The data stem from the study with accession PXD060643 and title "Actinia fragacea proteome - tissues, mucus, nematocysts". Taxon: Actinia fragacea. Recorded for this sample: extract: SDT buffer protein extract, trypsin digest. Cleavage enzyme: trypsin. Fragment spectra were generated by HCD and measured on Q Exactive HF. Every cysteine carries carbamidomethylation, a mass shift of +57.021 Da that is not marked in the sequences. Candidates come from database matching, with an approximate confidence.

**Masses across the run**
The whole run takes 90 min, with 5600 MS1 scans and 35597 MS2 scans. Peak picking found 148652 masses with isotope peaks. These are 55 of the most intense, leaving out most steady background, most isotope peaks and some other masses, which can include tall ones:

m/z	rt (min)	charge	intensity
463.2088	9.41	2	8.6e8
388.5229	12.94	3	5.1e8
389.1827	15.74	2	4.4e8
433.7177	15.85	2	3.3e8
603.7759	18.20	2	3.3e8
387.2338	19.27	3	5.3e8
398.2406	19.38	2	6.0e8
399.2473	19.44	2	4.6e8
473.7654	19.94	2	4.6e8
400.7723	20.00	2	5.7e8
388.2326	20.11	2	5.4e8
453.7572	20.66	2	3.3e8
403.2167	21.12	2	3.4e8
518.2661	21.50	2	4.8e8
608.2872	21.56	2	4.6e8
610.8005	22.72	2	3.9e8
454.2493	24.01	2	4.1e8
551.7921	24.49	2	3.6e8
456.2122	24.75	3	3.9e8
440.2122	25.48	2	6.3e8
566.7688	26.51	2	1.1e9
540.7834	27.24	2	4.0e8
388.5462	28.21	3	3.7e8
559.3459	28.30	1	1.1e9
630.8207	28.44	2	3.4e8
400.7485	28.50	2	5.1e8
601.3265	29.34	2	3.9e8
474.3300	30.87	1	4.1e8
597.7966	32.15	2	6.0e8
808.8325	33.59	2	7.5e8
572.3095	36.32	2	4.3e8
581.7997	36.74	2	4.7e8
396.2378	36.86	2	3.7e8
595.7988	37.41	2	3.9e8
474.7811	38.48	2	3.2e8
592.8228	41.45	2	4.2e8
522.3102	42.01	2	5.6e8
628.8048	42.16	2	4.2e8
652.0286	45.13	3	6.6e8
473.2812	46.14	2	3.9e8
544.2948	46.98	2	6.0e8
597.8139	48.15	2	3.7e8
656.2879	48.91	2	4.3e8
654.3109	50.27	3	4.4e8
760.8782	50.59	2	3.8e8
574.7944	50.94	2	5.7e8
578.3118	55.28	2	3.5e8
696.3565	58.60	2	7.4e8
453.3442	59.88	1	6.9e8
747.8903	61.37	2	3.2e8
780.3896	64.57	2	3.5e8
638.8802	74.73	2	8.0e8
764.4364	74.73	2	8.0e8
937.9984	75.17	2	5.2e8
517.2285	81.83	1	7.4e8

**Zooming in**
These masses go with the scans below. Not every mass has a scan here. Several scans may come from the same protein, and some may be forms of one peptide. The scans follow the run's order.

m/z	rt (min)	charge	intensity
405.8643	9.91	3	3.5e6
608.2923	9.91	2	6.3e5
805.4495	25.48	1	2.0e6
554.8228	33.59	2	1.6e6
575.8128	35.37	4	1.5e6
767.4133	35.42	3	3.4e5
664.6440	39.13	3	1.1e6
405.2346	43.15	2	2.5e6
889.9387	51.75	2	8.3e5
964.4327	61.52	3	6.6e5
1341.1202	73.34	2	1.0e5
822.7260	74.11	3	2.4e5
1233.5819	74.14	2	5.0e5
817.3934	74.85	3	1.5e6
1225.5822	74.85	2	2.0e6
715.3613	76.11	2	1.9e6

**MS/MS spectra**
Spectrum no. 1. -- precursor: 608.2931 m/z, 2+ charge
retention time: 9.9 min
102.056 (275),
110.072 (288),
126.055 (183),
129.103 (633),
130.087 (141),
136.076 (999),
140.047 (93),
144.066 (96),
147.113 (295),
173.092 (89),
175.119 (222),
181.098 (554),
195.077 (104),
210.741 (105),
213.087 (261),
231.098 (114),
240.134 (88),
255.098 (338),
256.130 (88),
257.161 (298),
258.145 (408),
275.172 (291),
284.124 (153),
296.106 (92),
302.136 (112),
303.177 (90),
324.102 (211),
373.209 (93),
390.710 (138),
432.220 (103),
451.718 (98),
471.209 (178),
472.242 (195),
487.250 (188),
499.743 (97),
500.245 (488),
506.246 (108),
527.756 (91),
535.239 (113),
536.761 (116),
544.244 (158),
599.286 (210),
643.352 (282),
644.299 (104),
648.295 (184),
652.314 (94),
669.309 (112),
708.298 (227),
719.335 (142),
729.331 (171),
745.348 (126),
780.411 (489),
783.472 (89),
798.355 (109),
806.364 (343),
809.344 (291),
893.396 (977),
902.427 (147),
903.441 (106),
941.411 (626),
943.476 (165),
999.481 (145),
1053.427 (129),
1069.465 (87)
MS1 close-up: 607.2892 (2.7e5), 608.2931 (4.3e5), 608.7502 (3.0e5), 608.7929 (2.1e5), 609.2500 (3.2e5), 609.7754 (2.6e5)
Hits:
* [Acetyl]-TEYHRPDQK (prob. 99%)
Protein: transketolase (LOC116305455, A0A6P8IW28, Actinia tenebrosa)
Peak assignments: 136.076 Imm-Y; 129.103 y1-H2O; 941.411 b7; 780.411 y6; 258.145 y2-NH3; 255.098 b2-H2O; 257.161 y2-H2O; 147.113 y1; 275.172 y2; 110.072 Imm-H; 643.352 y5; 102.056 Imm-E; 213.087 int(PD); 599.286 precursor-H2O++; 472.242 y7++; 487.250 y4; 471.209 b7++; 729.331 b5; 943.476 y7; 130.087 y1-NH3; 390.710 y6++; 536.761 y8++; 535.239 b8++; 506.246 int(HRPD); 144.066 b1; 527.756 y8-H2O++; 1069.465 b8
Apparently also in the isolation window: YCSSATDEQR, charge 2, m/z 608.75; its peaks: 175.119 y1; 303.177 y2; 324.102 b2; 432.220 y3; 648.295 y5; 719.335 y6; 806.364 y7; 893.396 y8; 1053.427 y9

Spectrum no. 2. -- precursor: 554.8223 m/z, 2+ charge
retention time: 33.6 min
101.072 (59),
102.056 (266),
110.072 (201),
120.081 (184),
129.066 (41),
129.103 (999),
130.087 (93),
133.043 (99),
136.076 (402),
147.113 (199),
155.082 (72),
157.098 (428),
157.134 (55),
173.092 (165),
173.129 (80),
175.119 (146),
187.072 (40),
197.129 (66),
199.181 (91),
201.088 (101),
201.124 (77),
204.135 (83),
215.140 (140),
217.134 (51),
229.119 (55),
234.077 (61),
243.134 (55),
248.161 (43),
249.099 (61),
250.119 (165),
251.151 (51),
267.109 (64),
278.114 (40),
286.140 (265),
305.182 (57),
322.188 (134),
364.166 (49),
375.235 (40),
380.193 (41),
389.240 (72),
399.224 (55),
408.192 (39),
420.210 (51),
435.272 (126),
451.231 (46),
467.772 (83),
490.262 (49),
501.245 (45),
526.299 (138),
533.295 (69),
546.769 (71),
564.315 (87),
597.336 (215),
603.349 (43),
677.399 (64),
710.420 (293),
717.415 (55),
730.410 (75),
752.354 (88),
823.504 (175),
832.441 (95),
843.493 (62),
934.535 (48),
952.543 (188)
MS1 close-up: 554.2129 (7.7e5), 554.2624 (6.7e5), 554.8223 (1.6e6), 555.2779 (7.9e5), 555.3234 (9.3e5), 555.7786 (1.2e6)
Hits:
* GVEIIAHLEK (prob. 99%)
Protein: transketolase (LOC116305455, A0A6P8IW28, Actinia tenebrosa)
Peak assignments: 129.103 a2; 157.098 b2; 710.420 y6; 102.056 Imm-E; 286.140 b3; 597.336 y5; 110.072 Imm-H; 147.113 y1; 952.543 y8; 823.504 y7; 215.140 int(EI-CO); 526.299 y4; 322.188 int(IAH); 435.272 int(IIAH); 130.087 y1-NH3; 467.772 y8-H2O++; 201.124 int(VE-CO); 389.240 y3; 399.224 b4; 243.134 int(EI); 229.119 int(VE); 251.151 int(HL); 934.535 y8-H2O; 451.231 int(AHLE); 380.193 int(HLE)
Apparently also in the isolation window: NYDAIIDTGK, charge 2, m/z 555.28; its peaks: 204.135 y2; 278.114 b2; 305.182 y3; 420.210 y4; 533.295 y5; 717.415 y7; 832.441 y8

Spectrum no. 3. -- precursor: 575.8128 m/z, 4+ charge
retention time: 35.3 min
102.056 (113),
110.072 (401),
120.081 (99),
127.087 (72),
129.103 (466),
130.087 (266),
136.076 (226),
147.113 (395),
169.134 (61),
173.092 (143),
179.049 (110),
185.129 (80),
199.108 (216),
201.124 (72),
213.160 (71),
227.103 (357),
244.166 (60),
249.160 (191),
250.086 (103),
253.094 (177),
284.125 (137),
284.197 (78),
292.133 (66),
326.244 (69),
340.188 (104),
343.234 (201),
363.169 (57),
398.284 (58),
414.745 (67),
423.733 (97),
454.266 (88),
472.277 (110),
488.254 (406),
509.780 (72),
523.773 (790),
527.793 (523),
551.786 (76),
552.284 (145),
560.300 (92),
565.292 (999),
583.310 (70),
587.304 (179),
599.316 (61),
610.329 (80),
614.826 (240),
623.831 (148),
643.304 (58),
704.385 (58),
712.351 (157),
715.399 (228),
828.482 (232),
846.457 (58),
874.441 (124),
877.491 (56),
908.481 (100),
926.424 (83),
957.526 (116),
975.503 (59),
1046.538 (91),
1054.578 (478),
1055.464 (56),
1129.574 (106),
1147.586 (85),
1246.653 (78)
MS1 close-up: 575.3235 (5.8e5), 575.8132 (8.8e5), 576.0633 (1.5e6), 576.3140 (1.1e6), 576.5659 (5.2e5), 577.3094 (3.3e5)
Hits:
* HDLRPGAVEATVPEIKDEPVK (prob. 99%)
Protein: transketolase (LOC116305455, A0A6P8IW28, Actinia tenebrosa)
Peak assignments: 565.292 b11-H2O++; 523.773 b10++; 527.793 y9++; 1054.578 y9; 129.103 y1-H2O; 488.254 b9++; 110.072 Imm-H; 147.113 y1; 227.103 int(PE); 130.087 y1-NH3; 614.826 b12-H2O++; 828.482 y7; 715.399 y6; 199.108 int(PE-CO); 343.234 y3; 587.304 y5; 253.094 b2; 712.351 int(PEIKDE); 623.831 b12++; 173.092 int(AT); 957.526 y8; 102.056 Imm-E; 472.277 y4; 1129.574 b11-H2O; 340.188 int(PEI); 423.733 b8++; 1046.538 b10; 454.266 y4-H2O; 1147.586 b11; 610.329 b17+++; 1246.653 b12; 201.124 int(TV); 583.310 int(PEIKD); 414.745 y7++; 975.503 b9; 846.457 b8

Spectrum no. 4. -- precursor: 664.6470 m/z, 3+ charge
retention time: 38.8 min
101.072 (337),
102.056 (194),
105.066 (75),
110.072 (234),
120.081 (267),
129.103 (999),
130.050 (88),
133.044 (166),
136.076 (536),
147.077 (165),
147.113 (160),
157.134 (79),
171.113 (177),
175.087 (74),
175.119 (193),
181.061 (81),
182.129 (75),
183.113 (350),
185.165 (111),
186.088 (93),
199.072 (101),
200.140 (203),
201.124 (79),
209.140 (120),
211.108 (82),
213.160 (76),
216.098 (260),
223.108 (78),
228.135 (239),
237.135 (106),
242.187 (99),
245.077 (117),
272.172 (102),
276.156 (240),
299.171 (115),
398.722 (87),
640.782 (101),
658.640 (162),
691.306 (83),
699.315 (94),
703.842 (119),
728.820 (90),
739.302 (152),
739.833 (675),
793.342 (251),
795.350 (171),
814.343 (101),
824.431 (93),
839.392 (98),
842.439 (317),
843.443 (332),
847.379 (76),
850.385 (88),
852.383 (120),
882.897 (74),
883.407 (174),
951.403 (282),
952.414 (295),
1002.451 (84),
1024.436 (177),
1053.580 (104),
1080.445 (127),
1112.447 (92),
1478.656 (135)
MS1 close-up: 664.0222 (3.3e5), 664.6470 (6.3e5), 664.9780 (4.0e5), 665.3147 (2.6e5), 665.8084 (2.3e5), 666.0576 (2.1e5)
Hits:
* LGQSQPTSLEHDMETYR (prob. 99%)
Protein: transketolase (LOC116305455, A0A6P8IW28, Actinia tenebrosa)
Peak assignments: 739.833 y12++; 136.076 Imm-Y; 101.072 Imm-Q; 952.414 y7 13C; 951.403 y7; 110.072 Imm-H; 102.056 Imm-E; 175.119 y1; 171.113 b2; 795.350 y13-NH3++; 658.640 precursor-H2O+++; 1478.656 y12; 1080.445 y8; 299.171 b3; 814.343 y6; 640.782 y10++; 699.315 y5; 691.306 y11++; 847.379 y14++

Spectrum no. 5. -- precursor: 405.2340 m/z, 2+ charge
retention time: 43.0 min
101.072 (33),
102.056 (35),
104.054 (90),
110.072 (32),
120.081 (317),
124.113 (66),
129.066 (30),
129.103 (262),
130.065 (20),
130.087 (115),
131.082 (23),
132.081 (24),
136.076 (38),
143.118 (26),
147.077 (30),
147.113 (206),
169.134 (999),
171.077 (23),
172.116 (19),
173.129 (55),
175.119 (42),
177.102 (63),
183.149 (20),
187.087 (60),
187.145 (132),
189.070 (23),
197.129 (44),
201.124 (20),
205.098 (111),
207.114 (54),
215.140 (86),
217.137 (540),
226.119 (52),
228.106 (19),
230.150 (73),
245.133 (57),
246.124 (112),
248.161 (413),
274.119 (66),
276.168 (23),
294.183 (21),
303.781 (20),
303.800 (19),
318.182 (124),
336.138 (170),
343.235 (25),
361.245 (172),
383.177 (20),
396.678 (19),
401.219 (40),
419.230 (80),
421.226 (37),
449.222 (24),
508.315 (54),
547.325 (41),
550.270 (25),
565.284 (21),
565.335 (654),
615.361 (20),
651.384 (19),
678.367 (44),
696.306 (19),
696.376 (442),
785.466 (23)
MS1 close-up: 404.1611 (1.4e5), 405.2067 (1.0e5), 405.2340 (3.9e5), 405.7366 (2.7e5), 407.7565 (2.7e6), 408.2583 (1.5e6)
Hits:
* LMGFLTK (prob. 99%)
Protein: Hematopoietic prostaglandin D synthase-like isoform X1 (LOC116306881, A0A6P8J0A8, Actinia tenebrosa)
Peak assignments: 565.335 y5; 217.137 a2; 696.376 y6; 248.161 y2; 120.081 Imm-F; 129.103 y1-H2O; 147.113 y1; 361.245 y3; 336.138 int(MGF); 187.145 int(LT-CO); 318.182 int(GFL); 130.087 y1-NH3; 205.098 int(GF); 104.054 Imm-M; 215.140 int(LT); 419.230 int(GFLT); 230.150 y2-H2O; 177.102 int(GF-CO); 245.133 b2; 508.315 y4; 197.129 int(LT-H2O); 678.367 y6-H2O; 547.325 y5-H2O; 421.226 a4; 343.235 y3-H2O; 449.222 b4; 189.070 int(MG)

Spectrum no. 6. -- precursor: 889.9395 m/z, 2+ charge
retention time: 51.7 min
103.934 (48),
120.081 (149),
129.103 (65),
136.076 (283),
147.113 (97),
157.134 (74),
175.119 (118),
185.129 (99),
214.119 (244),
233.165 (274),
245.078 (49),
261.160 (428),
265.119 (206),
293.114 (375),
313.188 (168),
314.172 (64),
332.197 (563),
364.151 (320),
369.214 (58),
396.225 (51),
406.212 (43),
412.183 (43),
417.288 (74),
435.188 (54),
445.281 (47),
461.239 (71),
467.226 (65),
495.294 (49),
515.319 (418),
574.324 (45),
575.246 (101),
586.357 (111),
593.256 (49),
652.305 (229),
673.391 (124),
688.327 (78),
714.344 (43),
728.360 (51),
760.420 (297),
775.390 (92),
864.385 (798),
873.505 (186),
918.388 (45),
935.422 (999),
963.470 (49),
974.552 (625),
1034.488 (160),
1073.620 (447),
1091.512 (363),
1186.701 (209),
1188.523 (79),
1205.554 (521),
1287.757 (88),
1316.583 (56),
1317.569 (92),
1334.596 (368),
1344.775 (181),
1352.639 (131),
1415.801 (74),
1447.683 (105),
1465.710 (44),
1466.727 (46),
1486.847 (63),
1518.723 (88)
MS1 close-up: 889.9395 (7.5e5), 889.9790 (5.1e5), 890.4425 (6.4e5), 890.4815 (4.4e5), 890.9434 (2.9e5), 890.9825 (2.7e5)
Hits:
* FLALENGVAPDNAYER (prob. 99%)
Protein: Hematopoietic prostaglandin D synthase-like isoform X1 (LOC116306881, A0A6P8J0A8, Actinia tenebrosa)
Peak assignments: 935.422 y8; 864.385 y7; 332.197 b3; 1205.554 y11; 261.160 b2; 1334.596 y12; 1091.512 y10; 136.076 Imm-Y; 233.165 a2; 652.305 y5; 1034.488 y9; 120.081 Imm-F; 175.119 y1; 1447.683 y13; 185.129 int(LA); 1317.569 y12-NH3; 1518.723 y14; 1188.523 y11-NH3; 417.288 a4; 157.134 int(LA-CO); 467.226 y3; 314.172 int(ALE); 1316.583 y12-H2O; 728.360 b7-NH3; 445.281 b4; 574.324 b5; 918.388 y8-NH3
Apparently also in the isolation window: YEAAGTLVTLSSAPTAVK, charge 2, m/z 889.98; its peaks: 147.113 y1; 293.114 b2; 364.151 b3; 435.188 b4; 515.319 y5; 586.357 y6; 593.256 b6; 673.391 y7; 760.420 y8; 873.505 y9; 974.552 y10; 1073.620 y11; 1186.701 y12; 1287.757 y13; 1344.775 y14; 1486.847 y16

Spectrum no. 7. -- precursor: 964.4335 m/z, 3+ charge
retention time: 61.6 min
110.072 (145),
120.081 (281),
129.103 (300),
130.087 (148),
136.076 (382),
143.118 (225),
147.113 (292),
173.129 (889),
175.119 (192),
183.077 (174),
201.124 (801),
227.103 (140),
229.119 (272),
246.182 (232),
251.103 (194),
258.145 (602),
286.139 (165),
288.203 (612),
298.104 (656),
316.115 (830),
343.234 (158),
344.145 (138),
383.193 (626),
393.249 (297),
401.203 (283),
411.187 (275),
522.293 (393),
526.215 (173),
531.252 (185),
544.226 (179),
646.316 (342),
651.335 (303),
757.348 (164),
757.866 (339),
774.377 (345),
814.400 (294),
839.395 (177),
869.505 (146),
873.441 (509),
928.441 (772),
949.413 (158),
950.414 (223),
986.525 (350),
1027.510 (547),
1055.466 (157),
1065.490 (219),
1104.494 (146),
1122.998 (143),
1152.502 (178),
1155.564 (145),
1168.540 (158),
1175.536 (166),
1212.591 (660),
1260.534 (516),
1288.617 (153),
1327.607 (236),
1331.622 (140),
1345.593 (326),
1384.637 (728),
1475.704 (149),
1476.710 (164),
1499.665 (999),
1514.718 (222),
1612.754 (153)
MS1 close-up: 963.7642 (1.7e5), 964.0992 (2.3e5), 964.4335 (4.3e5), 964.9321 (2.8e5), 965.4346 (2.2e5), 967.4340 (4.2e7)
Hits:
* SLGLDCDCQ[Deamidated]DLHTCEVIVQGADDLR isolated at M+1 (prob. 90%)
Protein: Glutathione S-transferase-like (LOC116293524, A0A6P8HP51, Actinia tenebrosa)
Peak assignments: 173.129 a2; 201.124 b2; 288.203 y2; 258.145 b3; 1260.534 y21++; 873.441 y8; 986.525 y9; 774.377 y7; 646.316 y6; 1345.593 y23++; 1065.490 y18++; 175.119 y1; 286.139 int(GLD); 757.348 y7-NH3; 1476.710 y13 13C; 1612.754 y14; 1475.704 y13; 110.072 Imm-H; 1122.998 b19++; 344.145 int(DDL)

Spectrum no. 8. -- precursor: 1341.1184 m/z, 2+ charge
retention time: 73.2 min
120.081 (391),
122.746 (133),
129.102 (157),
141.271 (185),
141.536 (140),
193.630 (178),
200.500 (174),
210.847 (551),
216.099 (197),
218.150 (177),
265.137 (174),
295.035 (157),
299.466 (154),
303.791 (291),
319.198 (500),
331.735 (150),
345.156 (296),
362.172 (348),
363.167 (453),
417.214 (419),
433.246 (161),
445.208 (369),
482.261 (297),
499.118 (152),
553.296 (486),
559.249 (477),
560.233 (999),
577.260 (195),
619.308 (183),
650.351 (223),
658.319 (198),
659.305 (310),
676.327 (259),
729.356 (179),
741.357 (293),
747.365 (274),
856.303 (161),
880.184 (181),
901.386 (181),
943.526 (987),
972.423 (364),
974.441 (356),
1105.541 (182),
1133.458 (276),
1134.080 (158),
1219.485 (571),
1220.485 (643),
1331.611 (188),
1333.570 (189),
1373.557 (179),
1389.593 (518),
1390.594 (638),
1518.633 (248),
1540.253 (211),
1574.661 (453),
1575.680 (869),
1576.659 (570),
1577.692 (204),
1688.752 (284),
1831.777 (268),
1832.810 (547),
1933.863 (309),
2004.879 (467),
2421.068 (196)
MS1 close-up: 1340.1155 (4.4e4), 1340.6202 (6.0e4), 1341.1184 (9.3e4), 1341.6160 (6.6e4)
Hits:
* QSFVDVATGSLGQ[Deamidated]GLSCACGMAYTAK isolated at M+1 (prob. 90%)
Protein: transketolase (LOC116305455, A0A6P8IW28, Actinia tenebrosa)
Peak assignments: 560.233 b5-NH3; 1575.680 y15; 1220.485 y11 13C; 1390.594 y13 13C; 1219.485 y11; 1832.810 y18; 1389.593 y13; 319.198 y3; 553.296 y5; 559.249 b5-H2O; 2004.879 y20; 363.167 b3; 120.081 Imm-F; 445.208 b4-NH3; 972.423 y9; 974.441 b10-H2O; 362.172 int(FVD); 659.305 b6-NH3; 1933.863 y19; 482.261 y4; 345.156 b3-H2O; 741.357 y7; 1688.752 y16; 747.365 b7; 676.327 b6; 1518.633 y14; 658.319 b6-H2O; 216.099 b2; 577.260 b5; 1331.611 precursor-H2O++; 1105.541 b11; 901.386 y8; 729.356 b7-H2O; 218.150 y2; 129.102 y1-H2O

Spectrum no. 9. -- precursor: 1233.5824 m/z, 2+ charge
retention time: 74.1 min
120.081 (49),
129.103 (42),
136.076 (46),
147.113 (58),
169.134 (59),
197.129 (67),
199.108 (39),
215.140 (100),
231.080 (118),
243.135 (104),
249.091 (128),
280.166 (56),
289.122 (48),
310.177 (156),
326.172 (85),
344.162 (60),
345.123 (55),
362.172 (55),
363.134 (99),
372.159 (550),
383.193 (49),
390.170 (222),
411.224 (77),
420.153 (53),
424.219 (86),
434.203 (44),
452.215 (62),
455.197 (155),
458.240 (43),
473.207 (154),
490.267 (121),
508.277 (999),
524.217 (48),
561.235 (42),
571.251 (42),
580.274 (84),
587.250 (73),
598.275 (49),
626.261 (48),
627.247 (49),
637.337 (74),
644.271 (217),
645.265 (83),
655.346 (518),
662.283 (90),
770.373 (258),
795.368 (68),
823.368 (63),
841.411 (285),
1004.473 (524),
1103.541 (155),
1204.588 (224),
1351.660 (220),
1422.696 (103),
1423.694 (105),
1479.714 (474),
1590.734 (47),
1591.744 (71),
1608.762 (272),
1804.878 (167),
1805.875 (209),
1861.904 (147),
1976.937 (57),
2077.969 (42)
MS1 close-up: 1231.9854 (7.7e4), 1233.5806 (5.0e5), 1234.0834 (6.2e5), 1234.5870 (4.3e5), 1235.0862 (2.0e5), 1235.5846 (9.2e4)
Hits:
* EIM[Oxidation]TNGPVEGAFTVYADFPTYK (prob. 99%)
Protein: Cathepsin B-like (LOC116293307, A0A6P8HVF3, Actinia tenebrosa)
Peak assignments: 508.277 y4; 372.159 b3-H2O; 1004.473 y8; 655.346 y5; 1479.714 y13; 841.411 y7; 1608.762 y14; 770.373 y6; 1204.588 y10; 390.170 b3; 1351.660 y11; 644.271 b6-H2O; 1805.875 y16 13C; 1804.878 y16; 310.177 y2; 1103.541 y9; 473.207 b4-H2O; 1861.904 y17; 249.091 int(M[Oxidation]T); 490.267 y4-H2O; 231.080 int(M[Oxidation]T-H2O); 1423.694 y12 13C; 243.135 b2; 1422.696 y12; 215.140 a2; 363.134 int(M[Oxidation]TN); 662.283 b6; 326.172 b3-CH4SO; 411.224 y3; 637.337 y5-H2O; 587.250 b5-H2O; 1591.744 y14-NH3; 197.129 int(PV); 169.134 int(PV-CO); 147.113 y1; 345.123 int(M[Oxidation]TN-H2O); 362.172 a3; 420.153 int(M[Oxidation]TNG); 383.193 int(GPVE); 120.081 Imm-F; 136.076 Imm-Y; 129.103 y1-H2O; 199.108 int(PT)

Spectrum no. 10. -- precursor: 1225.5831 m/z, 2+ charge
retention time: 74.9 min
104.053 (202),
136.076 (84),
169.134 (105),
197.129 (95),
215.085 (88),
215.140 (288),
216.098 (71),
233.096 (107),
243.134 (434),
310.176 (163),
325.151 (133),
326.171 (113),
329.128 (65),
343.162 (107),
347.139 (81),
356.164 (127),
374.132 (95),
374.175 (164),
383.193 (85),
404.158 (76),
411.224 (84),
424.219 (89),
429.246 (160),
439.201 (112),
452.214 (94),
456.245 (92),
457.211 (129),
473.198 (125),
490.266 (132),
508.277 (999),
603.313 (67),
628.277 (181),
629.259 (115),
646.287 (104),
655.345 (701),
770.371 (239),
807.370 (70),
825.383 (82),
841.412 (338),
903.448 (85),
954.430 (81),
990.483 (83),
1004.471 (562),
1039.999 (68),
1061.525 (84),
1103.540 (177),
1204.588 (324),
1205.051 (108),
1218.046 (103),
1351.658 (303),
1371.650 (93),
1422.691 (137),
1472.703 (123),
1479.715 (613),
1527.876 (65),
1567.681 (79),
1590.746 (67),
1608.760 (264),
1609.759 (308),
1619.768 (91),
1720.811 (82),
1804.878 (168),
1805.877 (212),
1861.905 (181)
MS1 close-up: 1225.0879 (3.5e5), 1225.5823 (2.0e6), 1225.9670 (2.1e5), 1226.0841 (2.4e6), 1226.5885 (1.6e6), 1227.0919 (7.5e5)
Against scan 9, this peptide measures about 16.00 Da lighter. Shared peaks include that scan's y9, y10, y11, y12, y13, y14, y16 and y17. Shifted by that mass: that scan's b3 to 374.175, b6 to 646.287.
Hits:
* EIMTNGPVEGAFTVYADFPTYK (prob. 99%)
Protein: Cathepsin B-like (LOC116293307, A0A6P8HVF3, Actinia tenebrosa)
Peak assignments: 508.277 y4; 655.345 y5; 1479.715 y13; 1004.471 y8; 243.134 b2; 841.412 y7; 1204.588 y10; 1609.759 b15; 1351.658 y11; 215.140 a2; 1608.760 y14; 770.371 y6; 1805.877 y16 13C; 104.053 Imm-M; 628.277 b6-H2O; 1861.905 y17; 1103.540 y9; 1804.878 y16; 374.175 b3; 310.176 y2; 1422.691 y12; 490.266 y4-H2O; 457.211 b4-H2O; 356.164 b3-H2O; 629.259 b6-NH3; 326.171 int(PVE); 233.096 int(MT); 169.134 int(PV-CO); 646.287 b6; 197.129 int(PV); 215.085 int(MT-H2O); 383.193 int(GPVE); 411.224 y3; 136.076 Imm-Y; 825.383 b8-NH3; 347.139 int(MTN); 954.430 b9-NH3; 404.158 int(MTNG); 216.098 int(TN); 1590.746 y14-H2O; 329.128 int(MTN-H2O)

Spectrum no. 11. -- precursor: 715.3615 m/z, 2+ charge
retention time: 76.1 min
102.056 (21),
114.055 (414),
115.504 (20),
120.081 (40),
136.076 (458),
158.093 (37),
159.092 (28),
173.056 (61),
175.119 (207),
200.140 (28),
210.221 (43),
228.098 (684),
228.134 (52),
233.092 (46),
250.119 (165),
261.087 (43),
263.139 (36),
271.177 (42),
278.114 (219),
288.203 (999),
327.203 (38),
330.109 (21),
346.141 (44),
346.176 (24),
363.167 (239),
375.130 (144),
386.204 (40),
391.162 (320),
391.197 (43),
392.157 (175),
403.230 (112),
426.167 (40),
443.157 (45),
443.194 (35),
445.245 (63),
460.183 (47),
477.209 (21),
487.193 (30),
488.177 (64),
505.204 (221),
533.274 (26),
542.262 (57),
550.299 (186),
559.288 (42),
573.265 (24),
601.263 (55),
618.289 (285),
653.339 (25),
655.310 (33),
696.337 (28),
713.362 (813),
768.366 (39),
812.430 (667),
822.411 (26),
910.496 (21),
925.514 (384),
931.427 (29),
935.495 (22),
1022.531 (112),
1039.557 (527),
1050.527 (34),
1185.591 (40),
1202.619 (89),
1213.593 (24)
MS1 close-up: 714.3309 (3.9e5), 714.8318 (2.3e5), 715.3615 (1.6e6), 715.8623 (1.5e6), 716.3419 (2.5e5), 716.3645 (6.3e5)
Hits:
* [Acetyl]-ANYNLVYFDLR (prob. 99%)
Protein: Hematopoietic prostaglandin D synthase-like isoform X1 (LOC116306881, A0A6P8J0A8, Actinia tenebrosa)
Peak assignments: 288.203 y2; 713.362 y5; 228.098 b2; 812.430 y6; 1039.557 y8; 136.076 Imm-Y; 114.055 b1; 925.514 y7; 391.162 b3; 618.289 b5; 363.167 a3; 505.204 b4; 278.114 int(NY); 175.119 y1; 550.299 y4; 392.157 int(NYN); 250.119 int(NY-CO); 1022.531 y8-NH3; 403.230 y3; 1202.619 y9; 488.177 b4-NH3; 601.263 b5-NH3; 228.134 int(NL); 391.197 int(YNL); 271.177 y2-NH3; 426.167 int(YFD); 120.081 Imm-F; 386.204 y3-NH3; 1185.591 y9-NH3; 327.203 int(NLV); 158.093 y1-NH3; 263.139 int(VY); 487.193 b4-H2O; 200.140 int(NL-CO); 696.337 y5-NH3; 533.274 y4-NH3; 477.209 a4

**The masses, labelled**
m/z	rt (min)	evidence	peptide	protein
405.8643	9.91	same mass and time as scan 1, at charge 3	[Acetyl]-TEYHRPDQK	transketolase (A0A6P8IW28)
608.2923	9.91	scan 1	[Acetyl]-TEYHRPDQK	transketolase (A0A6P8IW28)
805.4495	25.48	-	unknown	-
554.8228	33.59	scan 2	GVEIIAHLEK	transketolase (A0A6P8IW28)
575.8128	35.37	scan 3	HDLRPGAVEATVPEIKDEPVK	transketolase (A0A6P8IW28)
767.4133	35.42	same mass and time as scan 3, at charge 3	HDLRPGAVEATVPEIKDEPVK	transketolase (A0A6P8IW28)
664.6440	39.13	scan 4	LGQSQPTSLEHDMETYR	transketolase (A0A6P8IW28)
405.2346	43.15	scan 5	LMGFLTK	Hematopoietic prostaglandin D synthase-like isoform X1 (A0A6P8J0A8)
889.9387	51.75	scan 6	FLALENGVAPDNAYER	Hematopoietic prostaglandin D synthase-like isoform X1 (A0A6P8J0A8)
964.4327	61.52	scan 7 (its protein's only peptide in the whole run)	SLGLDCDCQ[Deamidated]DLHTCEVIVQGADDLR isolated at M+1	Glutathione S-transferase-like (A0A6P8HP51) (rests on one peptide)
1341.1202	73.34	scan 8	QSFVDVATGSLGQ[Deamidated]GLSCACGMAYTAK isolated at M+1	transketolase (A0A6P8IW28)
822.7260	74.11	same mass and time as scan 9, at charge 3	EIM[Oxidation]TNGPVEGAFTVYADFPTYK	Cathepsin B-like (A0A6P8HVF3)
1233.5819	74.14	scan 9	EIM[Oxidation]TNGPVEGAFTVYADFPTYK	Cathepsin B-like (A0A6P8HVF3)
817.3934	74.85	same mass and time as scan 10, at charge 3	EIMTNGPVEGAFTVYADFPTYK	Cathepsin B-like (A0A6P8HVF3)
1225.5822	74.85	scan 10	EIMTNGPVEGAFTVYADFPTYK	Cathepsin B-like (A0A6P8HVF3)
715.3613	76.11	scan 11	[Acetyl]-ANYNLVYFDLR	Hematopoietic prostaglandin D synthase-like isoform X1 (A0A6P8J0A8)

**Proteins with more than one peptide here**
- Scans 1, 2, 3, 4 and 8: 5 peptides of transketolase (LOC116305455, A0A6P8IW28, Actinia tenebrosa). These scans cover residues 2-10, 116-141, 188-204, 270-279 and 286-306 of its 625 residues.
- Scans 5, 6 and 11: 3 peptides of Hematopoietic prostaglandin D synthase-like isoform X1 (LOC116306881, A0A6P8J0A8, Actinia tenebrosa). These scans cover residues 2-12, 73-88 and 132-138 of its 216 residues.